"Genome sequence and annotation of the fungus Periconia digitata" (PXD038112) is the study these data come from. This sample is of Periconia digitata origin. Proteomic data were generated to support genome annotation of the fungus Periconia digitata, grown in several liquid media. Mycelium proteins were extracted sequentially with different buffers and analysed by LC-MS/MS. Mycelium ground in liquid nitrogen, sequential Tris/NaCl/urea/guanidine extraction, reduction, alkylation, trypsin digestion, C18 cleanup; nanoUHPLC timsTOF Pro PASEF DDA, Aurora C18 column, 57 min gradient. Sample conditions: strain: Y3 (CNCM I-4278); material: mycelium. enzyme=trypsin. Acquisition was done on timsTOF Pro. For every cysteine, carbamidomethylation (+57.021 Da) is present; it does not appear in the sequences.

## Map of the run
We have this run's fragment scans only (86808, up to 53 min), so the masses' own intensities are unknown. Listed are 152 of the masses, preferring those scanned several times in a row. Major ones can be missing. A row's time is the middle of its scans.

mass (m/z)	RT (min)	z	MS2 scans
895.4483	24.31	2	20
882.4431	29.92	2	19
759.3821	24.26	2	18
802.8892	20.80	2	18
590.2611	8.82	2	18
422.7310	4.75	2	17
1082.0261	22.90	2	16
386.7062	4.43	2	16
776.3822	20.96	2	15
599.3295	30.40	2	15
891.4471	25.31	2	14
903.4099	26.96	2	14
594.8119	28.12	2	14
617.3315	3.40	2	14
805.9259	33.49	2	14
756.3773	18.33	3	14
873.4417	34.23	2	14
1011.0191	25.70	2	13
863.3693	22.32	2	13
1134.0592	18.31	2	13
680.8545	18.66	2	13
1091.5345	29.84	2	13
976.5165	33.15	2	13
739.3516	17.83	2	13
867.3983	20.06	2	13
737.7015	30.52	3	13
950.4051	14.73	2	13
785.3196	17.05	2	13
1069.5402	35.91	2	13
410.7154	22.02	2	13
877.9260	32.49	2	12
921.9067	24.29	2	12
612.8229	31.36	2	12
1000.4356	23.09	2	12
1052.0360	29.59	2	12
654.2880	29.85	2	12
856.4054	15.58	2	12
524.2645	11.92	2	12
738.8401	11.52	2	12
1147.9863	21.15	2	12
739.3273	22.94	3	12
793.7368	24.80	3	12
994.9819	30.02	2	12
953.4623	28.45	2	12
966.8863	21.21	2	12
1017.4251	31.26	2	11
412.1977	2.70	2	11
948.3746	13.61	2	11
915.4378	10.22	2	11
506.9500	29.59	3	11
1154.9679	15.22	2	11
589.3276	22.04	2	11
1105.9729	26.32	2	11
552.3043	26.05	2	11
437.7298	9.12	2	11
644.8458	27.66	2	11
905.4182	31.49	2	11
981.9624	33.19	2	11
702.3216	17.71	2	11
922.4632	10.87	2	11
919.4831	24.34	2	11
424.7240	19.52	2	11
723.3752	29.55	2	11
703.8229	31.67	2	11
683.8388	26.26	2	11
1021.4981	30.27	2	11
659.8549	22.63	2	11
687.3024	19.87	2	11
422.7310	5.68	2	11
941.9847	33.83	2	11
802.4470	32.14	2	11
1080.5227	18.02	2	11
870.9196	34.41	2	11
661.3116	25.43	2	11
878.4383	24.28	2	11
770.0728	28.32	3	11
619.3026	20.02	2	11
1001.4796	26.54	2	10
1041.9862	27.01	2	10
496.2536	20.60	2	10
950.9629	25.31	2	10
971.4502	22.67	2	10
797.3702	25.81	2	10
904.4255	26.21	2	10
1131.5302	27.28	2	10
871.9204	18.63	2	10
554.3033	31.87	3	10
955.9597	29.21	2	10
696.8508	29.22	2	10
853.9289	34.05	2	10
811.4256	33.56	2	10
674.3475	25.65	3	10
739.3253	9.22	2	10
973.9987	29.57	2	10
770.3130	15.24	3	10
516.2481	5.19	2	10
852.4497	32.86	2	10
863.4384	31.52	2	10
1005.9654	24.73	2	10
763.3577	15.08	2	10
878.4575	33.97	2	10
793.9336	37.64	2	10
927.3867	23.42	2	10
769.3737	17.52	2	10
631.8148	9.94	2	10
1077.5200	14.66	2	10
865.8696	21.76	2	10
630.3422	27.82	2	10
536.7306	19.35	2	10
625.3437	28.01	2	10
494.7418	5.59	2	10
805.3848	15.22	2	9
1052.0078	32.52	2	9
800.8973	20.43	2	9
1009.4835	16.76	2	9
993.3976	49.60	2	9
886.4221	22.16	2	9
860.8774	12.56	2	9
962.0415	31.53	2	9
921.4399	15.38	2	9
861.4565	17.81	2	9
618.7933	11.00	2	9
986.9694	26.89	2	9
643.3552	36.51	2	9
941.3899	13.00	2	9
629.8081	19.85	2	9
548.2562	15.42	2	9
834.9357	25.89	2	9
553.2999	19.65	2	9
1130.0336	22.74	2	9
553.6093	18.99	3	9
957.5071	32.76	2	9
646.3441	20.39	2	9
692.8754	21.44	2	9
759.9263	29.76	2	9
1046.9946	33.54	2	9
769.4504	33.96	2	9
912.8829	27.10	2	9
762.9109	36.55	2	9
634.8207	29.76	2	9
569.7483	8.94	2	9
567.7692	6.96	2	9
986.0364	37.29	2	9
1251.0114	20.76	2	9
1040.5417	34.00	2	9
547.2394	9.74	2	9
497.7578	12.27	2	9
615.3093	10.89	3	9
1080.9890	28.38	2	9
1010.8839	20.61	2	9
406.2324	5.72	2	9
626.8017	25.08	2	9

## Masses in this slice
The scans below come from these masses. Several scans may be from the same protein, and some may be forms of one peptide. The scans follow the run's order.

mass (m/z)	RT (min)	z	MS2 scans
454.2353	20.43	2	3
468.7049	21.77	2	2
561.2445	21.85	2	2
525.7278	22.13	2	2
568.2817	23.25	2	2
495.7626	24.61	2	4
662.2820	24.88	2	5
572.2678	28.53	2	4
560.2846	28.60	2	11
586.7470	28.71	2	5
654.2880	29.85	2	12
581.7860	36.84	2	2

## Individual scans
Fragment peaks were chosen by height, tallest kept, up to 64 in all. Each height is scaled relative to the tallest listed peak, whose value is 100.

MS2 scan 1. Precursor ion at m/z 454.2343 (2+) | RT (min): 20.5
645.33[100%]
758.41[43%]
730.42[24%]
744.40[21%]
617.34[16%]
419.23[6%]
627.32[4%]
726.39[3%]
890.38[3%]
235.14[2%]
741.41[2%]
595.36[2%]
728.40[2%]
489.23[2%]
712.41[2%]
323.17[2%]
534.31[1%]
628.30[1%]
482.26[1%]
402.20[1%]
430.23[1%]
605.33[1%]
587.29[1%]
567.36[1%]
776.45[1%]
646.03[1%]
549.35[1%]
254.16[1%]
Match: unidentified

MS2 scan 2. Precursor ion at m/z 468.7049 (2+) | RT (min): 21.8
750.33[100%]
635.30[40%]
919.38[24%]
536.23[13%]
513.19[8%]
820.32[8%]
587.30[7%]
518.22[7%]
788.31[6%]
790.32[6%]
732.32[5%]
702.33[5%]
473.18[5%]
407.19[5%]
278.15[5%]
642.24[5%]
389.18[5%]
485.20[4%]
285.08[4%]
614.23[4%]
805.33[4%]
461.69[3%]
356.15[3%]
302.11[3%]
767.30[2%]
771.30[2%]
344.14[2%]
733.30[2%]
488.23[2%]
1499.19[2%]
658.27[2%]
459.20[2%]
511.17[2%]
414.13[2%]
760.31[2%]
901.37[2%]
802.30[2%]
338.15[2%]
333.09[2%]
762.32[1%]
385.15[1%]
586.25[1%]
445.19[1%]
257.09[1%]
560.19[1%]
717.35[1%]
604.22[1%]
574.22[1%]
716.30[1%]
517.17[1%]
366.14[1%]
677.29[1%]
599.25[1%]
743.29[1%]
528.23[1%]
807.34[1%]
Match: WDVEEMK (prob. 99%)
Protein: NAD(P)-binding protein (PDIGIT_LOCUS2719, A0A9W4XR56)
Explained peaks:
750.33[100%] (y6)
635.30[40%] (y5)
919.38[24%] (unknown)
536.23[13%] (y4)
513.19[8%] (unknown)
820.32[8%] (unknown)
587.30[7%] (unknown)
518.22[7%] (y4-H2O)
788.31[6%] (unknown)
790.32[6%] (unknown)
732.32[5%] (y6-H2O)
702.33[5%] (unknown)
473.18[5%] (internal-DVEE)
407.19[5%] (y3)
278.15[5%] (y2)
642.24[5%] (unknown)
389.18[5%] (y3-H2O)
485.20[4%] (unknown)
285.08[4%] (unknown)
614.23[4%] (unknown)
805.33[4%] (unknown)
461.69[3%] (unknown)
356.15[3%] (unknown)
302.11[3%] (b2)
767.30[2%] (unknown)
771.30[2%] (unknown)
344.14[2%] (internal-DVE)
733.30[2%] (y6-NH3)
488.23[2%] (unknown)
1499.19[2%] (unknown)
658.27[2%] (unknown)
459.20[2%] (unknown)
511.17[2%] (unknown)
414.13[2%] (unknown)
760.31[2%] (unknown)
901.37[2%] (unknown)
802.30[2%] (unknown)
338.15[2%] (unknown)
333.09[2%] (unknown)
762.32[1%] (unknown)
385.15[1%] (unknown)
586.25[1%] (unknown)
445.19[1%] (unknown)
257.09[1%] (unknown)
560.19[1%] (unknown)
717.35[1%] (unknown)
604.22[1%] (unknown)
574.22[1%] (unknown)
716.30[1%] (unknown)
517.17[1%] (unknown)
366.14[1%] (unknown)
677.29[1%] (unknown)
599.25[1%] (unknown)
743.29[1%] (unknown)
528.23[1%] (unknown)
807.34[1%] (unknown)

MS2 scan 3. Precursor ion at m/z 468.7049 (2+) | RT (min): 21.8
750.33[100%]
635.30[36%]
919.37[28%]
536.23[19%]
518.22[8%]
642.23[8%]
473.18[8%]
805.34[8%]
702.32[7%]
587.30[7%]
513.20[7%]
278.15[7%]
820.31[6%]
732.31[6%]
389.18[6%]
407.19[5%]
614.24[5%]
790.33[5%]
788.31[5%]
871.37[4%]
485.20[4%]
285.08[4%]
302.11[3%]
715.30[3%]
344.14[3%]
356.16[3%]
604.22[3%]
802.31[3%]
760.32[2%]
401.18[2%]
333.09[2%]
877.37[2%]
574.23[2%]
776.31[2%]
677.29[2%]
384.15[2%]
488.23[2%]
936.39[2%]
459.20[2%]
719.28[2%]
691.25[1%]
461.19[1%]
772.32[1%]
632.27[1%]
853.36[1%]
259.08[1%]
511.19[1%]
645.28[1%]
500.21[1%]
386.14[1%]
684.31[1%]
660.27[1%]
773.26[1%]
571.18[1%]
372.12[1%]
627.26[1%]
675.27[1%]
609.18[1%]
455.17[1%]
Same precursor as scan 2 and at about the same time. Shared peaks include that scan's b2, y2, y3, y4, y5 and y6.
Match: WDVEEMK (prob. 99%)
Protein: NAD(P)-binding protein (PDIGIT_LOCUS2719, A0A9W4XR56)
Explained peaks:
750.33[100%] (y6)
635.30[36%] (y5)
919.37[28%] (unknown)
536.23[19%] (y4)
518.22[8%] (y4-H2O)
642.23[8%] (unknown)
473.18[8%] (internal-DVEE)
805.34[8%] (unknown)
702.32[7%] (unknown)
587.30[7%] (unknown)
513.20[7%] (unknown)
278.15[7%] (y2)
820.31[6%] (unknown)
732.31[6%] (y6-H2O)
389.18[6%] (y3-H2O)
407.19[5%] (y3)
614.24[5%] (unknown)
790.33[5%] (unknown)
788.31[5%] (unknown)
871.37[4%] (unknown)
485.20[4%] (unknown)
285.08[4%] (unknown)
302.11[3%] (b2)
715.30[3%] (unknown)
344.14[3%] (internal-DVE)
356.16[3%] (unknown)
604.22[3%] (unknown)
802.31[3%] (unknown)
760.32[2%] (unknown)
401.18[2%] (b3)
333.09[2%] (unknown)
877.37[2%] (unknown)
574.23[2%] (unknown)
776.31[2%] (unknown)
677.29[2%] (unknown)
384.15[2%] (unknown)
488.23[2%] (unknown)
936.39[2%] (unknown)
459.20[2%] (unknown)
719.28[2%] (unknown)
691.25[1%] (unknown)
461.19[1%] (unknown)
772.32[1%] (unknown)
632.27[1%] (unknown)
853.36[1%] (unknown)
259.08[1%] (unknown)
511.19[1%] (unknown)
645.28[1%] (unknown)
500.21[1%] (unknown)
386.14[1%] (unknown)
684.31[1%] (unknown)
660.27[1%] (unknown)
773.26[1%] (unknown)
571.18[1%] (unknown)
372.12[1%] (unknown)
627.26[1%] (unknown)
675.27[1%] (unknown)
609.18[1%] (unknown)
455.17[1%] (unknown)

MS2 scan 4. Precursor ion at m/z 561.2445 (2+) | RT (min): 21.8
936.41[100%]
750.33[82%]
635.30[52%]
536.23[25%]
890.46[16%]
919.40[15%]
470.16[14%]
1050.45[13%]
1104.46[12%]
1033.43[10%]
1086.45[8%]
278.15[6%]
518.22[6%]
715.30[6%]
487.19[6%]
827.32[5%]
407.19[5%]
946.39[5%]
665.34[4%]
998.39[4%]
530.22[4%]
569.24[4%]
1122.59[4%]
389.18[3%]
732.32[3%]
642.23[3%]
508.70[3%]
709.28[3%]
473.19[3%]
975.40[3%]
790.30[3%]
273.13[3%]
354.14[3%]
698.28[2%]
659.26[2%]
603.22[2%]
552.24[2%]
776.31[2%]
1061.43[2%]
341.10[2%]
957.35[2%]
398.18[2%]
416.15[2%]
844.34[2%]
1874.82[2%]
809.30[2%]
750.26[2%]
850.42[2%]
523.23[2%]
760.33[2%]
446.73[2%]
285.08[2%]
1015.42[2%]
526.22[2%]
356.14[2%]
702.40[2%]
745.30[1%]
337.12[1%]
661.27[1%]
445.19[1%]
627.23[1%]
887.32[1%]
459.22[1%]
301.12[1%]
Against scan 2, the neutral mass is about 185.08 Da heavier. Recurring here: scan 2's y2, y3, y4, y5 and y6. Moved by the same mass: scan 2's b2 to 487.19 (b4 here).
Match: ANWDVEEMK (prob. 99%)
Protein: NAD(P)-binding protein (PDIGIT_LOCUS2719, A0A9W4XR56)
Explained peaks:
936.41[100%] (y7)
750.33[82%] (y6)
635.30[52%] (y5)
536.23[25%] (y4)
890.46[16%] (unknown)
919.40[15%] (unknown)
470.16[14%] (b4-NH3)
1050.45[13%] (y8)
1104.46[12%] (unknown)
1033.43[10%] (y8-NH3)
1086.45[8%] (unknown)
278.15[6%] (y2)
518.22[6%] (y4-H2O)
715.30[6%] (b6)
487.19[6%] (b4)
827.32[5%] (b7-NH3)
407.19[5%] (y3)
946.39[5%] (unknown)
665.34[4%] (unknown)
998.39[4%] (unknown)
530.22[4%] (internal-WDVE)
569.24[4%] (b5-NH3)
1122.59[4%] (unknown)
389.18[3%] (y3-H2O)
732.32[3%] (y6-H2O)
642.23[3%] (unknown)
508.70[3%] (unknown)
709.28[3%] (unknown)
473.19[3%] (unknown)
975.40[3%] (unknown)
790.30[3%] (unknown)
273.13[3%] (unknown)
354.14[3%] (unknown)
698.28[2%] (b6-NH3)
659.26[2%] (unknown)
603.22[2%] (unknown)
552.24[2%] (prec-H2O++)
776.31[2%] (unknown)
1061.43[2%] (unknown)
341.10[2%] (unknown)
957.35[2%] (b8-H2O)
398.18[2%] (unknown)
416.15[2%] (unknown)
844.34[2%] (b7)
1874.82[2%] (unknown)
809.30[2%] (unknown)
750.26[2%] (unknown)
850.42[2%] (unknown)
523.23[2%] (unknown)
760.33[2%] (unknown)
446.73[2%] (unknown)
285.08[2%] (unknown)
1015.42[2%] (unknown)
526.22[2%] (unknown)
356.14[2%] (unknown)
702.40[2%] (unknown)
745.30[1%] (unknown)
337.12[1%] (unknown)
661.27[1%] (unknown)
445.19[1%] (unknown)
627.23[1%] (unknown)
887.32[1%] (unknown)
459.22[1%] (unknown)
301.12[1%] (unknown)

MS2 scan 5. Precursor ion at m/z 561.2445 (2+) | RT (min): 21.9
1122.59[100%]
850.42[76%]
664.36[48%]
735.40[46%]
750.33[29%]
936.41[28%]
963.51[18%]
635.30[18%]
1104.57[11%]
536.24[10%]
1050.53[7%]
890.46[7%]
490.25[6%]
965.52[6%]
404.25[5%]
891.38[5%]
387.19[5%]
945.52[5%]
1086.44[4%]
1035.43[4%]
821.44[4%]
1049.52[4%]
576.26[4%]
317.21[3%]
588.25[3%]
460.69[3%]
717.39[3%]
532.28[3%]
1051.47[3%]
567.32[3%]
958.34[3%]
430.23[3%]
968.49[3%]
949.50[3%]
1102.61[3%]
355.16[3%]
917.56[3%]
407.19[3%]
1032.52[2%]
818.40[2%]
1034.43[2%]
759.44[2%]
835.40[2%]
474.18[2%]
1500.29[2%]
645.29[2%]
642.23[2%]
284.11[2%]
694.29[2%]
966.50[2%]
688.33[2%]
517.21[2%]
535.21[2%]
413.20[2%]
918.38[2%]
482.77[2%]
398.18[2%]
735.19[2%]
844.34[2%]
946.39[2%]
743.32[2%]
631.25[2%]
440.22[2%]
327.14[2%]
Same precursor as scan 4 and at about the same time. The peaks in common include scan 4's b7, y4, y5, y6 and y7.
Match: ANWDVEEMK (prob. 99%)
Protein: NAD(P)-binding protein (PDIGIT_LOCUS2719, A0A9W4XR56)
Explained peaks:
1122.59[100%] (unknown)
850.42[76%] (unknown)
664.36[48%] (unknown)
735.40[46%] (unknown)
750.33[29%] (y6)
936.41[28%] (y7)
963.51[18%] (unknown)
635.30[18%] (y5)
1104.57[11%] (unknown)
536.24[10%] (y4)
1050.53[7%] (unknown)
890.46[7%] (unknown)
490.25[6%] (unknown)
965.52[6%] (unknown)
404.25[5%] (unknown)
891.38[5%] (unknown)
387.19[5%] (unknown)
945.52[5%] (unknown)
1086.44[4%] (unknown)
1035.43[4%] (unknown)
821.44[4%] (unknown)
1049.52[4%] (unknown)
576.26[4%] (unknown)
317.21[3%] (unknown)
588.25[3%] (unknown)
460.69[3%] (unknown)
717.39[3%] (unknown)
532.28[3%] (unknown)
1051.47[3%] (unknown)
567.32[3%] (unknown)
958.34[3%] (b8-NH3)
430.23[3%] (unknown)
968.49[3%] (unknown)
949.50[3%] (unknown)
1102.61[3%] (unknown)
355.16[3%] (unknown)
917.56[3%] (unknown)
407.19[3%] (unknown)
1032.52[2%] (unknown)
818.40[2%] (unknown)
1034.43[2%] (unknown)
759.44[2%] (unknown)
835.40[2%] (unknown)
474.18[2%] (unknown)
1500.29[2%] (unknown)
645.29[2%] (unknown)
642.23[2%] (unknown)
284.11[2%] (unknown)
694.29[2%] (unknown)
966.50[2%] (unknown)
688.33[2%] (unknown)
517.21[2%] (y8-NH3++)
535.21[2%] (unknown)
413.20[2%] (unknown)
918.38[2%] (unknown)
482.77[2%] (unknown)
398.18[2%] (unknown)
735.19[2%] (unknown)
844.34[2%] (b7)
946.39[2%] (unknown)
743.32[2%] (unknown)
631.25[2%] (unknown)
440.22[2%] (unknown)
327.14[2%] (unknown)

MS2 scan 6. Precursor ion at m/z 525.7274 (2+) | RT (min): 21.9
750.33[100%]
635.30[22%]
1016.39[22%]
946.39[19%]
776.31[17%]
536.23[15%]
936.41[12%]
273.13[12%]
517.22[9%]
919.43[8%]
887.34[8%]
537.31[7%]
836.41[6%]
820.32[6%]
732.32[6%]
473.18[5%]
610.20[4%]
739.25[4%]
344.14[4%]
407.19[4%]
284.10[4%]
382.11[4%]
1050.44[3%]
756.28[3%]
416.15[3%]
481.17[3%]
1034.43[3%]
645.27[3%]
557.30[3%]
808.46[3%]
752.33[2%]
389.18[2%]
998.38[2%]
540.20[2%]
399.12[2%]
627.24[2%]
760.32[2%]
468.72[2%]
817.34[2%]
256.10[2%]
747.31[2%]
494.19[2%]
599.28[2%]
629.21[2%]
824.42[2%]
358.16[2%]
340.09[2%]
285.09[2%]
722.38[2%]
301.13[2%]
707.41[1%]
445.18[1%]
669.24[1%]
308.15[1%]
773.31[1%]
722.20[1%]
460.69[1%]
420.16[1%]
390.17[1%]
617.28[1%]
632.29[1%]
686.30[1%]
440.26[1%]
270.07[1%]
Relative to scan 4, the neutral mass is about 71.03 Da lighter. Recurring here: scan 4's y3, y4, y5, y6 and y7. Moved by the same mass: that scan's b4 to 416.15 (b3 here), b7 to 773.31 (b6 here).
Match: NWDVEEMK (prob. 99%)
Protein: NAD(P)-binding protein (PDIGIT_LOCUS2719, A0A9W4XR56)
Explained peaks:
750.33[100%] (y6)
635.30[22%] (y5)
1016.39[22%] (unknown)
946.39[19%] (unknown)
776.31[17%] (unknown)
536.23[15%] (y4)
936.41[12%] (y7)
273.13[12%] (a2)
517.22[9%] (prec-NH3++)
919.43[8%] (unknown)
887.34[8%] (unknown)
537.31[7%] (unknown)
836.41[6%] (unknown)
820.32[6%] (unknown)
732.32[6%] (y6-H2O)
473.18[5%] (internal-DVEE)
610.20[4%] (unknown)
739.25[4%] (unknown)
344.14[4%] (internal-DVE)
407.19[4%] (y3)
284.10[4%] (b2-NH3)
382.11[4%] (unknown)
1050.44[3%] (unknown)
756.28[3%] (b6-NH3)
416.15[3%] (b3)
481.17[3%] (unknown)
1034.43[3%] (unknown)
645.27[3%] (unknown)
557.30[3%] (unknown)
808.46[3%] (unknown)
752.33[2%] (unknown)
389.18[2%] (y3-H2O)
998.38[2%] (unknown)
540.20[2%] (unknown)
399.12[2%] (b3-NH3)
627.24[2%] (b5-NH3)
760.32[2%] (unknown)
468.72[2%] (unknown)
817.34[2%] (unknown)
256.10[2%] (unknown)
747.31[2%] (unknown)
494.19[2%] (unknown)
599.28[2%] (unknown)
629.21[2%] (unknown)
824.42[2%] (unknown)
358.16[2%] (internal-VEE)
340.09[2%] (unknown)
285.09[2%] (unknown)
722.38[2%] (unknown)
301.13[2%] (b2)
707.41[1%] (unknown)
445.18[1%] (unknown)
669.24[1%] (unknown)
308.15[1%] (unknown)
773.31[1%] (b6)
722.20[1%] (unknown)
460.69[1%] (unknown)
420.16[1%] (unknown)
390.17[1%] (unknown)
617.28[1%] (unknown)
632.29[1%] (unknown)
686.30[1%] (unknown)
440.26[1%] (unknown)
270.07[1%] (unknown)

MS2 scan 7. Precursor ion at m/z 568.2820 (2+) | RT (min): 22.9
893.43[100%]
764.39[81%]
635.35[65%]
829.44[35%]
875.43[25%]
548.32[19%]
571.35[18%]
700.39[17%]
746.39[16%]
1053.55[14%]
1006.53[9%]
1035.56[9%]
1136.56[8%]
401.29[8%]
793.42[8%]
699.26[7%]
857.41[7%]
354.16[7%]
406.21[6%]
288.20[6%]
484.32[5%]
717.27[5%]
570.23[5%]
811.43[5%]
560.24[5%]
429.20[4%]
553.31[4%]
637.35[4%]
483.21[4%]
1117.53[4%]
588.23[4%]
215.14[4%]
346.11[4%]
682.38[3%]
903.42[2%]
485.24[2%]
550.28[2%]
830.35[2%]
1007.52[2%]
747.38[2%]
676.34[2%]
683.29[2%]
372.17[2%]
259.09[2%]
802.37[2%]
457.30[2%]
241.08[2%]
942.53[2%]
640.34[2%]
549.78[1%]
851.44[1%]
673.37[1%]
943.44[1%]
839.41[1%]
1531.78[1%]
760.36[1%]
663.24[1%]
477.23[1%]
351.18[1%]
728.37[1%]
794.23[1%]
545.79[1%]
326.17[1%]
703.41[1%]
Match: ELEESM[Oxidation]LLR (prob. 99%)
Protein: NAD(P)-binding protein (PDIGIT_LOCUS2719, A0A9W4XR56)
Explained peaks:
893.43[100%] (y7)
764.39[81%] (y6)
635.35[65%] (y5)
829.44[35%] (y7-CH4SO)
875.43[25%] (y7-H2O)
548.32[19%] (y4)
571.35[18%] (y5-CH4SO)
700.39[17%] (y6-CH4SO)
746.39[16%] (y6-H2O)
1053.55[14%] (unknown)
1006.53[9%] (y8)
1035.56[9%] (unknown)
1136.56[8%] (unknown)
401.29[8%] (y3)
793.42[8%] (unknown)
699.26[7%] (unknown)
857.41[7%] (unknown)
354.16[7%] (b3-H2O)
406.21[6%] (unknown)
288.20[6%] (y2)
484.32[5%] (unknown)
717.27[5%] (b6-H2O)
570.23[5%] (b5-H2O)
811.43[5%] (unknown)
560.24[5%] (unknown)
429.20[4%] (unknown)
553.31[4%] (unknown)
637.35[4%] (unknown)
483.21[4%] (b4-H2O)
1117.53[4%] (unknown)
588.23[4%] (unknown)
215.14[4%] (a2)
346.11[4%] (unknown)
682.38[3%] (unknown)
903.42[2%] (unknown)
485.24[2%] (unknown)
550.28[2%] (unknown)
830.35[2%] (b7-H2O)
1007.52[2%] (unknown)
747.38[2%] (unknown)
676.34[2%] (unknown)
683.29[2%] (unknown)
372.17[2%] (b3)
259.09[2%] (internal-EE)
802.37[2%] (unknown)
457.30[2%] (unknown)
241.08[2%] (unknown)
942.53[2%] (unknown)
640.34[2%] (unknown)
549.78[1%] (unknown)
851.44[1%] (unknown)
673.37[1%] (unknown)
943.44[1%] (b8-H2O)
839.41[1%] (unknown)
1531.78[1%] (unknown)
760.36[1%] (unknown)
663.24[1%] (unknown)
477.23[1%] (unknown)
351.18[1%] (unknown)
728.37[1%] (unknown)
794.23[1%] (unknown)
545.79[1%] (unknown)
326.17[1%] (unknown)
703.41[1%] (unknown)

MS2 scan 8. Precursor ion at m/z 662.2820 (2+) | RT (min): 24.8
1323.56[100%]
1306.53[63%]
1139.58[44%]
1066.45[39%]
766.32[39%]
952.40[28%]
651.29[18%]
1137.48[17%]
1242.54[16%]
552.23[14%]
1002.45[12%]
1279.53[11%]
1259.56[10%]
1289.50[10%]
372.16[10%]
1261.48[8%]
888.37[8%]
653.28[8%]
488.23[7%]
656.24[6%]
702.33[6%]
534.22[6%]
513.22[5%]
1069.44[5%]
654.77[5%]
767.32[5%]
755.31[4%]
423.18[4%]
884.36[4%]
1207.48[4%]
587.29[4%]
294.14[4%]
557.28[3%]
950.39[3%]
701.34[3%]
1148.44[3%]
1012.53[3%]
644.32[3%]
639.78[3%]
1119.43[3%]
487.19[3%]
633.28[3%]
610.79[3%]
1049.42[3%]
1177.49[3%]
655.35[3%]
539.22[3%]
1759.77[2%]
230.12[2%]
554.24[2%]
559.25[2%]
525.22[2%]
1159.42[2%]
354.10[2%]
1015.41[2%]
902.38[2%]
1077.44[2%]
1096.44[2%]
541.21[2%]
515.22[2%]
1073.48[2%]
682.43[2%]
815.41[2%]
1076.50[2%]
Match: WANWDVEEM[Oxidation]K (prob. 99%)
Protein: NAD(P)-binding protein (PDIGIT_LOCUS2719, A0A9W4XR56)
Explained peaks:
1323.56[100%] (prec)
1306.53[63%] (unknown)
1139.58[44%] (unknown)
1066.45[39%] (y8)
766.32[39%] (y6)
952.40[28%] (y7)
651.29[18%] (y5)
1137.48[17%] (y9)
1242.54[16%] (unknown)
552.23[14%] (y4)
1002.45[12%] (unknown)
1279.53[11%] (unknown)
1259.56[10%] (unknown)
1289.50[10%] (unknown)
372.16[10%] (b3)
1261.48[8%] (unknown)
888.37[8%] (unknown)
653.28[8%] (prec-H2O++)
488.23[7%] (y4-CH4SO)
656.24[6%] (b5-NH3)
702.33[6%] (y6-CH4SO)
534.22[6%] (y4-H2O)
513.22[5%] (unknown)
1069.44[5%] (unknown)
654.77[5%] (unknown)
767.32[5%] (unknown)
755.31[4%] (b6-NH3)
423.18[4%] (y3)
884.36[4%] (b7-NH3)
1207.48[4%] (unknown)
587.29[4%] (unknown)
294.14[4%] (y2)
557.28[3%] (unknown)
950.39[3%] (unknown)
701.34[3%] (unknown)
1148.44[3%] (unknown)
1012.53[3%] (unknown)
644.32[3%] (unknown)
639.78[3%] (unknown)
1119.43[3%] (unknown)
487.19[3%] (internal-ANWD)
633.28[3%] (y5-H2O)
610.79[3%] (unknown)
1049.42[3%] (y8-NH3)
1177.49[3%] (unknown)
655.35[3%] (unknown)
539.22[3%] (unknown)
1759.77[2%] (unknown)
230.12[2%] (a2)
554.24[2%] (unknown)
559.25[2%] (unknown)
525.22[2%] (y8-NH3++)
1159.42[2%] (b9-H2O)
354.10[2%] (unknown)
1015.41[2%] (unknown)
902.38[2%] (unknown)
1077.44[2%] (unknown)
1096.44[2%] (unknown)
541.21[2%] (b4-NH3)
515.22[2%] (internal-NWDV)
1073.48[2%] (y9-CH4SO)
682.43[2%] (unknown)
815.41[2%] (unknown)
1076.50[2%] (unknown)

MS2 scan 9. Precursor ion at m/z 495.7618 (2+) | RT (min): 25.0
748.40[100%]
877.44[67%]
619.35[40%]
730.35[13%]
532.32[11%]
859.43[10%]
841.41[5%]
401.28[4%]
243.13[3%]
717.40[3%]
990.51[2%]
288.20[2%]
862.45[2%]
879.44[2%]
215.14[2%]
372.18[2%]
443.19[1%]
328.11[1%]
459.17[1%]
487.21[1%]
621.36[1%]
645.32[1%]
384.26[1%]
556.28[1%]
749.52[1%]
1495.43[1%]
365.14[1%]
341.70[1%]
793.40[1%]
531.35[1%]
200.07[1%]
Relative to scan 7, the neutral mass is about 145.04 Da lighter. Recurring here: scan 7's y2 and y3. Shifted by that mass: scan 7's y6 to 619.35 (y5 here), y7 to 748.40 (y6 here).
Match: LEESMLLR (prob. 99%)
Protein: NAD(P)-binding protein (PDIGIT_LOCUS2719, A0A9W4XR56)
Explained peaks:
748.40[100%] (y6)
877.44[67%] (y7)
619.35[40%] (y5)
730.35[13%] (unknown)
532.32[11%] (y4)
859.43[10%] (y7-H2O)
841.41[5%] (unknown)
401.28[4%] (y3)
243.13[3%] (b2)
717.40[3%] (unknown)
990.51[2%] (unknown)
288.20[2%] (y2)
862.45[2%] (unknown)
879.44[2%] (unknown)
215.14[2%] (a2)
372.18[2%] (b3)
443.19[1%] (unknown)
328.11[1%] (unknown)
459.17[1%] (unknown)
487.21[1%] (unknown)
621.36[1%] (unknown)
645.32[1%] (unknown)
384.26[1%] (y3-NH3)
556.28[1%] (unknown)
749.52[1%] (unknown)
1495.43[1%] (unknown)
365.14[1%] (unknown)
341.70[1%] (unknown)
793.40[1%] (unknown)
531.35[1%] (unknown)
200.07[1%] (unknown)

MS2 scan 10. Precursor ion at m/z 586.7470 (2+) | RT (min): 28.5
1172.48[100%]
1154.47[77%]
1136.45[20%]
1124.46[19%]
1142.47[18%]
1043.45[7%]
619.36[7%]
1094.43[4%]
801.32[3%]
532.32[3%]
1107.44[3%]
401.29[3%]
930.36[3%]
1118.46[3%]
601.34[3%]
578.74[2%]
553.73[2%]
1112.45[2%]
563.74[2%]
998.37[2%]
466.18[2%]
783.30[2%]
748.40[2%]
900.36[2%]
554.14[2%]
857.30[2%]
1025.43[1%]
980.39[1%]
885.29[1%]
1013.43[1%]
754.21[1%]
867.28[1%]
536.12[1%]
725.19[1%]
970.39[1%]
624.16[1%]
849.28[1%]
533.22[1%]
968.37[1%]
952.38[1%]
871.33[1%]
Match: ELEESMLLR and an iron(III) ion in place of three protons (+52.911 Da), position not fixed by the fragments (prob. 40%)
Protein: NAD(P)-binding protein (PDIGIT_LOCUS2719, A0A9W4XR56), if the peptide is right
Explained peaks:
1172.48[100%] (prec)
1154.47[77%] (unknown)
1136.45[20%] (unknown)
1124.46[19%] (unknown)
1142.47[18%] (unknown)
1043.45[7%] (y8)
619.36[7%] (y5)
1094.43[4%] (unknown)
801.32[3%] (y6)
532.32[3%] (y4)
1107.44[3%] (unknown)
401.29[3%] (y3)
930.36[3%] (y7)
1118.46[3%] (unknown)
601.34[3%] (y5-H2O)
578.74[2%] (unknown)
553.73[2%] (unknown)
1112.45[2%] (unknown)
563.74[2%] (unknown)
998.37[2%] (b8)
466.18[2%] (unknown)
783.30[2%] (y6-H2O)
748.40[2%] (unknown)
900.36[2%] (unknown)
554.14[2%] (b4)
857.30[2%] (a7)
1025.43[1%] (y8-H2O)
980.39[1%] (unknown)
885.29[1%] (b7)
1013.43[1%] (unknown)
754.21[1%] (b6-H2O)
867.28[1%] (b7-H2O)
536.12[1%] (b4-H2O)
725.19[1%] (unknown)
970.39[1%] (a8)
624.16[1%] (unknown)
849.28[1%] (unknown)
533.22[1%] (unknown)
968.37[1%] (unknown)
952.38[1%] (unknown)
871.33[1%] (unknown)

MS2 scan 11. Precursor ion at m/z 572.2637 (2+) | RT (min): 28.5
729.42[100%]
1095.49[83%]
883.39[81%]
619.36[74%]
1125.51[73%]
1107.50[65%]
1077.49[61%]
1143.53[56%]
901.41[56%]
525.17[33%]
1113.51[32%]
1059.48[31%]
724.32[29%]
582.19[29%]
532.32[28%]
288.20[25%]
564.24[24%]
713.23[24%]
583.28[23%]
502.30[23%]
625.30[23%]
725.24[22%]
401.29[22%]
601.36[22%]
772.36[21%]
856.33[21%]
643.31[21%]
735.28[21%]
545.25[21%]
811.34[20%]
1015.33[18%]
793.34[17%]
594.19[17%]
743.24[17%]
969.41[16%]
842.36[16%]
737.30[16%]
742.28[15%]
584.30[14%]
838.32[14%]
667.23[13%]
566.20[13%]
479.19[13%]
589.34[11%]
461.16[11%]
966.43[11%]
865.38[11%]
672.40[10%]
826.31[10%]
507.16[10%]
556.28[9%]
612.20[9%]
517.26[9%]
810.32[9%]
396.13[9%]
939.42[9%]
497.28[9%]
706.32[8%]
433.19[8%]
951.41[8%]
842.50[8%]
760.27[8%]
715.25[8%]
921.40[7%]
Compared with scan 7, this peptide measures about 7.96 Da heavier. The peaks in common include scan 7's y2 and y3. Shifted by that mass: that scan's y7 to 901.41.
Match: ELEESMLLR, carrying an aluminium ion in place of three protons (+23.958 Da) at an undetermined site (prob. 90%)
Protein: NAD(P)-binding protein (PDIGIT_LOCUS2719, A0A9W4XR56)
Explained peaks:
729.42[100%] (unknown)
1095.49[83%] (unknown)
883.39[81%] (y7-H2O)
619.36[74%] (y5)
1125.51[73%] (unknown)
1107.50[65%] (unknown)
1077.49[61%] (unknown)
1143.53[56%] (unknown)
901.41[56%] (y7)
525.17[33%] (b4)
1113.51[32%] (unknown)
1059.48[31%] (unknown)
724.32[29%] (unknown)
582.19[29%] (unknown)
532.32[28%] (y4)
288.20[25%] (y2)
564.24[24%] (unknown)
713.23[24%] (unknown)
583.28[23%] (unknown)
502.30[23%] (unknown)
625.30[23%] (unknown)
725.24[22%] (b6-H2O)
401.29[22%] (y3)
601.36[22%] (y5-H2O)
772.36[21%] (unknown)
856.33[21%] (b7)
643.31[21%] (unknown)
735.28[21%] (unknown)
545.25[21%] (unknown)
811.34[20%] (unknown)
1015.33[18%] (unknown)
793.34[17%] (unknown)
594.19[17%] (b5-H2O)
743.24[17%] (b6)
969.41[16%] (b8)
842.36[16%] (unknown)
737.30[16%] (unknown)
742.28[15%] (unknown)
584.30[14%] (unknown)
838.32[14%] (b7-H2O)
667.23[13%] (unknown)
566.20[13%] (unknown)
479.19[13%] (unknown)
589.34[11%] (unknown)
461.16[11%] (unknown)
966.43[11%] (unknown)
865.38[11%] (unknown)
672.40[10%] (unknown)
826.31[10%] (unknown)
507.16[10%] (b4-H2O)
556.28[9%] (unknown)
612.20[9%] (b5)
517.26[9%] (unknown)
810.32[9%] (unknown)
396.13[9%] (b3)
939.42[9%] (unknown)
497.28[9%] (unknown)
706.32[8%] (unknown)
433.19[8%] (unknown)
951.41[8%] (b8-H2O)
842.50[8%] (unknown)
760.27[8%] (unknown)
715.25[8%] (a6)
921.40[7%] (unknown)

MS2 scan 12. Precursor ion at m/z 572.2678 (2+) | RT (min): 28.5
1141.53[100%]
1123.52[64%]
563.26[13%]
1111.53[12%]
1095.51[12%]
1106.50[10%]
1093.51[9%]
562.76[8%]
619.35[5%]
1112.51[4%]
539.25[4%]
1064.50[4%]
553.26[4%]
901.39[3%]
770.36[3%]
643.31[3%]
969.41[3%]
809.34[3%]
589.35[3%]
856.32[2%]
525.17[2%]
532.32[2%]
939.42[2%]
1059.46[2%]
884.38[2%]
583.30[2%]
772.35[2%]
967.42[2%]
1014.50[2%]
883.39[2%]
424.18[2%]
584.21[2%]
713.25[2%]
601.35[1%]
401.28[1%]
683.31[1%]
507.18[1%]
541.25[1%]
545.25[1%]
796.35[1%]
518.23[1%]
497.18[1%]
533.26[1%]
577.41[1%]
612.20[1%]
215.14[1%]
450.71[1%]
Match: ELEESMLLR and an aluminium ion in place of three protons (+23.958 Da), position not fixed by the fragments (prob. 40%)
Protein: NAD(P)-binding protein (PDIGIT_LOCUS2719, A0A9W4XR56), if the peptide is right
Explained peaks:
1141.53[100%] (unknown)
1123.52[64%] (unknown)
563.26[13%] (prec-H2O++)
1111.53[12%] (unknown)
1095.51[12%] (unknown)
1106.50[10%] (unknown)
1093.51[9%] (unknown)
562.76[8%] (unknown)
619.35[5%] (y5)
1112.51[4%] (unknown)
539.25[4%] (unknown)
1064.50[4%] (unknown)
553.26[4%] (unknown)
901.39[3%] (y7)
770.36[3%] (unknown)
643.31[3%] (unknown)
969.41[3%] (b8)
809.34[3%] (unknown)
589.35[3%] (unknown)
856.32[2%] (b7)
525.17[2%] (b4)
532.32[2%] (y4)
939.42[2%] (unknown)
1059.46[2%] (unknown)
884.38[2%] (y7-NH3)
583.30[2%] (unknown)
772.35[2%] (y6)
967.42[2%] (unknown)
1014.50[2%] (y8)
883.39[2%] (y7-H2O)
424.18[2%] (unknown)
584.21[2%] (a5)
713.25[2%] (unknown)
601.35[1%] (y5-H2O)
401.28[1%] (y3)
683.31[1%] (unknown)
507.18[1%] (unknown)
541.25[1%] (unknown)
545.25[1%] (unknown)
796.35[1%] (unknown)
518.23[1%] (unknown)
497.18[1%] (a4)
533.26[1%] (unknown)
577.41[1%] (unknown)
612.20[1%] (b5)
215.14[1%] (a2)
450.71[1%] (unknown)

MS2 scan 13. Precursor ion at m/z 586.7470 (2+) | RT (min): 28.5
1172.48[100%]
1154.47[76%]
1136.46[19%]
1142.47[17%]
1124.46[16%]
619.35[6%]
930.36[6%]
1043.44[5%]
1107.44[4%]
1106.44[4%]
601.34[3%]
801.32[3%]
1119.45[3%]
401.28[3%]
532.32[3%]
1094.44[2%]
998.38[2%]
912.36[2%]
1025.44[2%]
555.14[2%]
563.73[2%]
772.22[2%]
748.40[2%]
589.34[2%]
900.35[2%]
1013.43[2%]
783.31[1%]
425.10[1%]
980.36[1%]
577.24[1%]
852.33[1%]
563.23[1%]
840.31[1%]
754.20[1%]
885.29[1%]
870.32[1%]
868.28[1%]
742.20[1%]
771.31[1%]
Match: ELEESMLLR with an iron(III) ion in place of three protons (+52.911 Da) (unlocalised) (prob. 40%)
Protein: NAD(P)-binding protein (PDIGIT_LOCUS2719, A0A9W4XR56), if the peptide is right
Explained peaks:
1172.48[100%] (prec)
1154.47[76%] (unknown)
1136.46[19%] (unknown)
1142.47[17%] (unknown)
1124.46[16%] (unknown)
619.35[6%] (y5)
930.36[6%] (y7)
1043.44[5%] (y8)
1107.44[4%] (unknown)
1106.44[4%] (unknown)
601.34[3%] (y5-H2O)
801.32[3%] (unknown)
1119.45[3%] (unknown)
401.28[3%] (y3)
532.32[3%] (y4)
1094.44[2%] (unknown)
998.38[2%] (b8)
912.36[2%] (y7-H2O)
1025.44[2%] (y8-H2O)
555.14[2%] (unknown)
563.73[2%] (unknown)
772.22[2%] (b6)
748.40[2%] (y6)
589.34[2%] (unknown)
900.35[2%] (unknown)
1013.43[2%] (unknown)
783.31[1%] (unknown)
425.10[1%] (b3)
980.36[1%] (b8-H2O)
577.24[1%] (unknown)
852.33[1%] (unknown)
563.23[1%] (unknown)
840.31[1%] (unknown)
754.20[1%] (b6-H2O)
885.29[1%] (b7)
870.32[1%] (unknown)
868.28[1%] (unknown)
742.20[1%] (unknown)
771.31[1%] (unknown)

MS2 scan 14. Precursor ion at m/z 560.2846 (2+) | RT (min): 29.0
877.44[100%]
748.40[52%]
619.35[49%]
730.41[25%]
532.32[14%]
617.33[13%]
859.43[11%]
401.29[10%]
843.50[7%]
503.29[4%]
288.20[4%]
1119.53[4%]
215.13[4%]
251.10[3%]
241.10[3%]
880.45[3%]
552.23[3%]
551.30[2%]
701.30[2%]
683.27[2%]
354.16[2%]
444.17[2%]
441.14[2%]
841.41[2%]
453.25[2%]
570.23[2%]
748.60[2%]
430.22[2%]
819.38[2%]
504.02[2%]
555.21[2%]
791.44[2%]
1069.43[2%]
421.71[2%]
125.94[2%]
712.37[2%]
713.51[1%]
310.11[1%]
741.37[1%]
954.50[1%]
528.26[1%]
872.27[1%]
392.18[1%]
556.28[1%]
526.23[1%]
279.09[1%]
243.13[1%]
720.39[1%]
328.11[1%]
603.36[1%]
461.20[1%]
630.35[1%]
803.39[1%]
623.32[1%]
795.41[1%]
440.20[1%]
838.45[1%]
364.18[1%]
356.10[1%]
Compared with scan 7, the neutral mass is about 15.99 Da lighter. The peaks in common include scan 7's y2 and y3. Moved by the same mass: scan 7's y4 to 532.32, y5 to 619.35, y6 to 748.40, y7 to 877.44.
Match: ELEESMLLR (prob. 99%)
Protein: NAD(P)-binding protein (PDIGIT_LOCUS2719, A0A9W4XR56)
Explained peaks:
877.44[100%] (y7)
748.40[52%] (y6)
619.35[49%] (y5)
730.41[25%] (unknown)
532.32[14%] (y4)
617.33[13%] (unknown)
859.43[11%] (y7-H2O)
401.29[10%] (y3)
843.50[7%] (unknown)
503.29[4%] (unknown)
288.20[4%] (y2)
1119.53[4%] (unknown)
215.13[4%] (a2)
251.10[3%] (unknown)
241.10[3%] (unknown)
880.45[3%] (unknown)
552.23[3%] (unknown)
551.30[2%] (unknown)
701.30[2%] (unknown)
683.27[2%] (unknown)
354.16[2%] (b3-H2O)
444.17[2%] (unknown)
441.14[2%] (unknown)
841.41[2%] (unknown)
453.25[2%] (unknown)
570.23[2%] (b5-H2O)
748.60[2%] (unknown)
430.22[2%] (y7-H2O++)
819.38[2%] (unknown)
504.02[2%] (unknown)
555.21[2%] (unknown)
791.44[2%] (unknown)
1069.43[2%] (unknown)
421.71[2%] (unknown)
125.94[2%] (unknown)
712.37[2%] (unknown)
713.51[1%] (unknown)
310.11[1%] (unknown)
741.37[1%] (unknown)
954.50[1%] (unknown)
528.26[1%] (unknown)
872.27[1%] (unknown)
392.18[1%] (unknown)
556.28[1%] (unknown)
526.23[1%] (unknown)
279.09[1%] (unknown)
243.13[1%] (b2)
720.39[1%] (unknown)
328.11[1%] (unknown)
603.36[1%] (unknown)
461.20[1%] (unknown)
630.35[1%] (unknown)
803.39[1%] (unknown)
623.32[1%] (unknown)
795.41[1%] (unknown)
440.20[1%] (unknown)
838.45[1%] (unknown)
364.18[1%] (unknown)
356.10[1%] (unknown)

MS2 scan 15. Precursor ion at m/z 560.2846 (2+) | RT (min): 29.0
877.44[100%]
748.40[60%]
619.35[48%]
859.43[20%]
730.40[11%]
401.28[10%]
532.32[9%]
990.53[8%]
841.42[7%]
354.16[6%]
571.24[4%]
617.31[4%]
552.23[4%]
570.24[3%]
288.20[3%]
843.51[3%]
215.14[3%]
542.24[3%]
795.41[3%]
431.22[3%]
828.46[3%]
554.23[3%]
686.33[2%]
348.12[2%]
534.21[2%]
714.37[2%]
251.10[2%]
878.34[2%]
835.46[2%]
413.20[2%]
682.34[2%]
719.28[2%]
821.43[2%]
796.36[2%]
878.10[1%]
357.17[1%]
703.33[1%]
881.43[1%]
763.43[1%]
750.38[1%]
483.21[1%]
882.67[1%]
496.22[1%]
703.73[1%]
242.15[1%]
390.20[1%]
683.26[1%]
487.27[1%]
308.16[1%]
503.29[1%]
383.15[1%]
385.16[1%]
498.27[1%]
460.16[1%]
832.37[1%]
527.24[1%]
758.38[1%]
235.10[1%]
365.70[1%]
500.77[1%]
The same precursor as scan 14 and at about the same time. The peaks in common include scan 14's y2, y3, y4, y5, y6 and y7.
Match: ELEESMLLR (prob. 99%)
Protein: NAD(P)-binding protein (PDIGIT_LOCUS2719, A0A9W4XR56)
Explained peaks:
877.44[100%] (y7)
748.40[60%] (y6)
619.35[48%] (y5)
859.43[20%] (y7-H2O)
730.40[11%] (y6-H2O)
401.28[10%] (y3)
532.32[9%] (y4)
990.53[8%] (y8)
841.42[7%] (unknown)
354.16[6%] (b3-H2O)
571.24[4%] (unknown)
617.31[4%] (unknown)
552.23[4%] (unknown)
570.24[3%] (b5-H2O)
288.20[3%] (y2)
843.51[3%] (unknown)
215.14[3%] (a2)
542.24[3%] (unknown)
795.41[3%] (unknown)
431.22[3%] (unknown)
828.46[3%] (unknown)
554.23[3%] (unknown)
686.33[2%] (unknown)
348.12[2%] (internal-ESM)
534.21[2%] (unknown)
714.37[2%] (unknown)
251.10[2%] (unknown)
878.34[2%] (unknown)
835.46[2%] (unknown)
413.20[2%] (unknown)
682.34[2%] (unknown)
719.28[2%] (b6)
821.43[2%] (unknown)
796.36[2%] (unknown)
878.10[1%] (unknown)
357.17[1%] (unknown)
703.33[1%] (unknown)
881.43[1%] (unknown)
763.43[1%] (unknown)
750.38[1%] (unknown)
483.21[1%] (b4-H2O)
882.67[1%] (unknown)
496.22[1%] (unknown)
703.73[1%] (unknown)
242.15[1%] (unknown)
390.20[1%] (unknown)
683.26[1%] (unknown)
487.27[1%] (unknown)
308.16[1%] (unknown)
503.29[1%] (unknown)
383.15[1%] (unknown)
385.16[1%] (unknown)
498.27[1%] (unknown)
460.16[1%] (unknown)
832.37[1%] (b7)
527.24[1%] (unknown)
758.38[1%] (unknown)
235.10[1%] (unknown)
365.70[1%] (y6-H2O++)
500.77[1%] (unknown)

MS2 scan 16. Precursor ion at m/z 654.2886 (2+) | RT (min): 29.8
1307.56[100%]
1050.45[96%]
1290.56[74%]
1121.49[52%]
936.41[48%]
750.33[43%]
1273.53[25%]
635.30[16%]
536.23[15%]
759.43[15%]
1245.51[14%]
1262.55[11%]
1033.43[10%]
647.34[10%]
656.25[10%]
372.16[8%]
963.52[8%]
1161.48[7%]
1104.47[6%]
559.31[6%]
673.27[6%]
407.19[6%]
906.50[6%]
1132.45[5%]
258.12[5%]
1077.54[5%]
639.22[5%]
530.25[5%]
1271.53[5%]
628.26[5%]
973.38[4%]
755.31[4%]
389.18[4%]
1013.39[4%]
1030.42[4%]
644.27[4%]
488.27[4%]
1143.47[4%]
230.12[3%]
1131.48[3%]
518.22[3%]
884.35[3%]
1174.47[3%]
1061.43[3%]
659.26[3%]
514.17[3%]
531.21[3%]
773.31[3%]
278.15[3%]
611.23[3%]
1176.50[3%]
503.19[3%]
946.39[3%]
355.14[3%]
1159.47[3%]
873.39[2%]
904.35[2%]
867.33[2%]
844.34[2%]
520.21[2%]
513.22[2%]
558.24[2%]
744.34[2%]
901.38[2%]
Compared with scan 8, the neutral mass is about 15.99 Da lighter. The peaks in common include that scan's b3. Shifted by that mass: that scan's y2 to 278.15, y3 to 407.19, y4 to 536.23, y5 to 635.30, y6 to 750.33.
Match: WANWDVEEMK (prob. 99%)
Protein: NAD(P)-binding protein (PDIGIT_LOCUS2719, A0A9W4XR56)
Explained peaks:
1307.56[100%] (prec)
1050.45[96%] (y8)
1290.56[74%] (unknown)
1121.49[52%] (y9)
936.41[48%] (y7)
750.33[43%] (y6)
1273.53[25%] (unknown)
635.30[16%] (y5)
536.23[15%] (y4)
759.43[15%] (unknown)
1245.51[14%] (unknown)
1262.55[11%] (unknown)
1033.43[10%] (y8-NH3)
647.34[10%] (unknown)
656.25[10%] (b5-NH3)
372.16[8%] (b3)
963.52[8%] (unknown)
1161.48[7%] (b9)
1104.47[6%] (y9-NH3)
559.31[6%] (unknown)
673.27[6%] (b5)
407.19[6%] (y3)
906.50[6%] (unknown)
1132.45[5%] (unknown)
258.12[5%] (b2)
1077.54[5%] (unknown)
639.22[5%] (unknown)
530.25[5%] (a4)
1271.53[5%] (unknown)
628.26[5%] (unknown)
973.38[4%] (unknown)
755.31[4%] (b6-NH3)
389.18[4%] (y3-H2O)
1013.39[4%] (b8-NH3)
1030.42[4%] (b8)
644.27[4%] (unknown)
488.27[4%] (unknown)
1143.47[4%] (b9-H2O)
230.12[3%] (a2)
1131.48[3%] (unknown)
518.22[3%] (y4-H2O)
884.35[3%] (b7-NH3)
1174.47[3%] (unknown)
1061.43[3%] (unknown)
659.26[3%] (unknown)
514.17[3%] (unknown)
531.21[3%] (unknown)
773.31[3%] (unknown)
278.15[3%] (y2)
611.23[3%] (unknown)
1176.50[3%] (unknown)
503.19[3%] (unknown)
946.39[3%] (unknown)
355.14[3%] (b3-NH3)
1159.47[3%] (unknown)
873.39[2%] (a7)
904.35[2%] (unknown)
867.33[2%] (unknown)
844.34[2%] (unknown)
520.21[2%] (unknown)
513.22[2%] (unknown)
558.24[2%] (b4)
744.34[2%] (unknown)
901.38[2%] (b7)

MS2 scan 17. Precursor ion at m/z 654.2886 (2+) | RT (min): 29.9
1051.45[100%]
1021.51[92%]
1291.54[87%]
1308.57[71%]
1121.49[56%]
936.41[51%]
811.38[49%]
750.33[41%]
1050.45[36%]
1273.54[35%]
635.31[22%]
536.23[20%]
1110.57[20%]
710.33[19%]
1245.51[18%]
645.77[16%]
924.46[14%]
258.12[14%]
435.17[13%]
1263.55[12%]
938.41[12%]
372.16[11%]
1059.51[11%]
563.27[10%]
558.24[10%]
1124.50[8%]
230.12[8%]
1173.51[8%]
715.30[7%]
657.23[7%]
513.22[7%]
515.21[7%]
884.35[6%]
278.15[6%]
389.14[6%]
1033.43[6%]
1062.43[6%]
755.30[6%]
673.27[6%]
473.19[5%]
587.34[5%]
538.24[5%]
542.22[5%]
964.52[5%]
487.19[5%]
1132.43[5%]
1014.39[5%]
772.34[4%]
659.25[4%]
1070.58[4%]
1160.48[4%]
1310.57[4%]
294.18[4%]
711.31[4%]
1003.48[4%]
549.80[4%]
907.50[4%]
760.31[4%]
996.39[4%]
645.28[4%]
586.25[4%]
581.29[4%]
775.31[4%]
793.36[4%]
The same precursor as scan 16 and at about the same time. Shared peaks include that scan's b3, b4, b5, y4, y6, y7, y8 and y9.
Match: WANWDVEEMK (prob. 99%)
Protein: NAD(P)-binding protein (PDIGIT_LOCUS2719, A0A9W4XR56)
Explained peaks:
1051.45[100%] (unknown)
1021.51[92%] (unknown)
1291.54[87%] (unknown)
1308.57[71%] (unknown)
1121.49[56%] (y9)
936.41[51%] (y7)
811.38[49%] (unknown)
750.33[41%] (y6)
1050.45[36%] (y8)
1273.54[35%] (unknown)
635.31[22%] (unknown)
536.23[20%] (y4)
1110.57[20%] (unknown)
710.33[19%] (unknown)
1245.51[18%] (unknown)
645.77[16%] (prec-NH3++)
924.46[14%] (unknown)
258.12[14%] (b2)
435.17[13%] (unknown)
1263.55[12%] (unknown)
938.41[12%] (unknown)
372.16[11%] (b3)
1059.51[11%] (unknown)
563.27[10%] (unknown)
558.24[10%] (b4)
1124.50[8%] (unknown)
230.12[8%] (a2)
1173.51[8%] (unknown)
715.30[7%] (unknown)
657.23[7%] (unknown)
513.22[7%] (unknown)
515.21[7%] (unknown)
884.35[6%] (b7-NH3)
278.15[6%] (unknown)
389.14[6%] (unknown)
1033.43[6%] (unknown)
1062.43[6%] (unknown)
755.30[6%] (unknown)
673.27[6%] (b5)
473.19[5%] (unknown)
587.34[5%] (unknown)
538.24[5%] (unknown)
542.22[5%] (unknown)
964.52[5%] (unknown)
487.19[5%] (internal-ANWD)
1132.43[5%] (unknown)
1014.39[5%] (unknown)
772.34[4%] (b6)
659.25[4%] (unknown)
1070.58[4%] (unknown)
1160.48[4%] (unknown)
1310.57[4%] (unknown)
294.18[4%] (unknown)
711.31[4%] (unknown)
1003.48[4%] (unknown)
549.80[4%] (unknown)
907.50[4%] (unknown)
760.31[4%] (unknown)
996.39[4%] (unknown)
645.28[4%] (prec-H2O++)
586.25[4%] (unknown)
581.29[4%] (unknown)
775.31[4%] (unknown)
793.36[4%] (unknown)

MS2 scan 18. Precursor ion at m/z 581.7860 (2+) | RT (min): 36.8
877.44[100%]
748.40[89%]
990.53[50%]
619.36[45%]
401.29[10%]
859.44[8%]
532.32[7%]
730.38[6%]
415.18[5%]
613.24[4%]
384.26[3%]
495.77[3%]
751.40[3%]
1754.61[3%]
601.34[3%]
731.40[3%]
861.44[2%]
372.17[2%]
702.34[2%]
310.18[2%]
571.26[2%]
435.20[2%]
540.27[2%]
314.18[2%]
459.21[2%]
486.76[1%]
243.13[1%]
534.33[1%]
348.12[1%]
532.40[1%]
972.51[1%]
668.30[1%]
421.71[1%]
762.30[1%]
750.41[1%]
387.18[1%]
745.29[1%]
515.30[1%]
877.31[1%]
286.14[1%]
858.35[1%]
Relative to scan 14, this peptide measures about 43.00 Da heavier. Shared peaks include scan 14's y3, y4, y5, y6 and y7. Shifted by that mass: scan 14's b2 to 286.14.
Match: [Carbamyl]-ELEESMLLR (prob. 90%)
Protein: NAD(P)-binding protein (PDIGIT_LOCUS2719, A0A9W4XR56)
Explained peaks:
877.44[100%] (y7)
748.40[89%] (y6)
990.53[50%] (y8)
619.36[45%] (y5)
401.29[10%] (y3)
859.44[8%] (y7-H2O)
532.32[7%] (y4)
730.38[6%] (y6-H2O)
415.18[5%] (b3)
613.24[4%] (b5-H2O)
384.26[3%] (y3-NH3)
495.77[3%] (y8++)
751.40[3%] (unknown)
1754.61[3%] (unknown)
601.34[3%] (y5-H2O)
731.40[3%] (unknown)
861.44[2%] (unknown)
372.17[2%] (internal-LEE)
702.34[2%] (unknown)
310.18[2%] (y5++)
571.26[2%] (unknown)
435.20[2%] (unknown)
540.27[2%] (unknown)
314.18[2%] (unknown)
459.21[2%] (unknown)
486.76[1%] (y8-H2O++)
243.13[1%] (internal-LE)
534.33[1%] (unknown)
348.12[1%] (internal-ESM)
532.40[1%] (unknown)
972.51[1%] (y8-H2O)
668.30[1%] (unknown)
421.71[1%] (unknown)
762.30[1%] (b6)
750.41[1%] (unknown)
387.18[1%] (a3)
745.29[1%] (unknown)
515.30[1%] (y4-NH3)
877.31[1%] (unknown)
286.14[1%] (b2)
858.35[1%] (unknown)

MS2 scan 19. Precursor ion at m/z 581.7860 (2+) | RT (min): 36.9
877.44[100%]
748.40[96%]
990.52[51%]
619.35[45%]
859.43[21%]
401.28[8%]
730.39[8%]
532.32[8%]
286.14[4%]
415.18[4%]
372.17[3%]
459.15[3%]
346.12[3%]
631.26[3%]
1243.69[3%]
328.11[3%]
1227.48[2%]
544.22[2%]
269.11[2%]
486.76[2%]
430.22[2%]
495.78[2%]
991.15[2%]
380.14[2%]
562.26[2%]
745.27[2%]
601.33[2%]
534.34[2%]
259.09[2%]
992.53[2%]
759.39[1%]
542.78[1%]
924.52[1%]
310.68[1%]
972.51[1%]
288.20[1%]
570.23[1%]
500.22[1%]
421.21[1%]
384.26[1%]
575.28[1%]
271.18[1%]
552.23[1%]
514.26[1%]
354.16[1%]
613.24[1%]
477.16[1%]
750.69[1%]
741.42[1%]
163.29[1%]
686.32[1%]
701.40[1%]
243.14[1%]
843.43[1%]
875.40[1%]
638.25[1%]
The same precursor as scan 18 and at about the same time. Recurring here: that scan's b2, b3, y3, y4, y5, y6, y7 and y8.
Match: [Carbamyl]-ELEESMLLR (prob. 90%)
Protein: NAD(P)-binding protein (PDIGIT_LOCUS2719, A0A9W4XR56)
Explained peaks:
877.44[100%] (y7)
748.40[96%] (y6)
990.52[51%] (y8)
619.35[45%] (y5)
859.43[21%] (y7-H2O)
401.28[8%] (y3)
730.39[8%] (y6-H2O)
532.32[8%] (y4)
286.14[4%] (b2)
415.18[4%] (b3)
372.17[3%] (internal-LEE)
459.15[3%] (unknown)
346.12[3%] (unknown)
631.26[3%] (b5)
1243.69[3%] (unknown)
328.11[3%] (unknown)
1227.48[2%] (unknown)
544.22[2%] (b4)
269.11[2%] (unknown)
486.76[2%] (y8-H2O++)
430.22[2%] (y7-H2O++)
495.78[2%] (unknown)
991.15[2%] (unknown)
380.14[2%] (unknown)
562.26[2%] (unknown)
745.27[2%] (unknown)
601.33[2%] (unknown)
534.34[2%] (unknown)
259.09[2%] (unknown)
992.53[2%] (unknown)
759.39[1%] (unknown)
542.78[1%] (unknown)
924.52[1%] (unknown)
310.68[1%] (unknown)
972.51[1%] (y8-H2O)
288.20[1%] (y2)
570.23[1%] (unknown)
500.22[1%] (unknown)
421.21[1%] (unknown)
384.26[1%] (y3-NH3)
575.28[1%] (unknown)
271.18[1%] (y2-NH3)
552.23[1%] (unknown)
514.26[1%] (unknown)
354.16[1%] (unknown)
613.24[1%] (b5-H2O)
477.16[1%] (internal-EESM)
750.69[1%] (unknown)
741.42[1%] (unknown)
163.29[1%] (unknown)
686.32[1%] (unknown)
701.40[1%] (unknown)
243.14[1%] (unknown)
843.43[1%] (unknown)
875.40[1%] (unknown)
638.25[1%] (unknown)

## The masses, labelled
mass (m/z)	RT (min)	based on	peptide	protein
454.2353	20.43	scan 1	unknown	-
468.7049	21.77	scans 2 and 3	WDVEEMK	NAD(P)-binding protein (A0A9W4XR56)
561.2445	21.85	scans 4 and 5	ANWDVEEMK	NAD(P)-binding protein (A0A9W4XR56)
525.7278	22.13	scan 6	NWDVEEMK	NAD(P)-binding protein (A0A9W4XR56)
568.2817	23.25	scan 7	ELEESM[Oxidation]LLR	NAD(P)-binding protein (A0A9W4XR56)
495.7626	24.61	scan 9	LEESMLLR	NAD(P)-binding protein (A0A9W4XR56)
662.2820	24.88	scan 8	WANWDVEEM[Oxidation]K	NAD(P)-binding protein (A0A9W4XR56)
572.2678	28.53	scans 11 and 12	ELEESMLLR with an aluminium ion in place of three protons (+23.958 Da); the site is not settled	NAD(P)-binding protein (A0A9W4XR56)
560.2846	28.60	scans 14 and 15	ELEESMLLR	NAD(P)-binding protein (A0A9W4XR56)
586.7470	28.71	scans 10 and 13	ELEESMLLR with an iron(III) ion in place of three protons (+52.911 Da); the site is not settled (only a guess)	NAD(P)-binding protein (A0A9W4XR56), if the peptide is right
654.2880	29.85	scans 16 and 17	WANWDVEEMK	NAD(P)-binding protein (A0A9W4XR56)
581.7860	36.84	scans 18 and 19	[Carbamyl]-ELEESMLLR	NAD(P)-binding protein (A0A9W4XR56)

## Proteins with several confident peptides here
- Scans 2, 3, 4, 5, 6, 7, 8, 9, 11, 14, 15, 16, 17, 18 and 19: 6 peptides of NAD(P)-binding protein (PDIGIT_LOCUS2719, A0A9W4XR56). These scans cover residues 265-274 and 279-287 of its 295 residues. Scans 10, 12 and 13 may belong here too.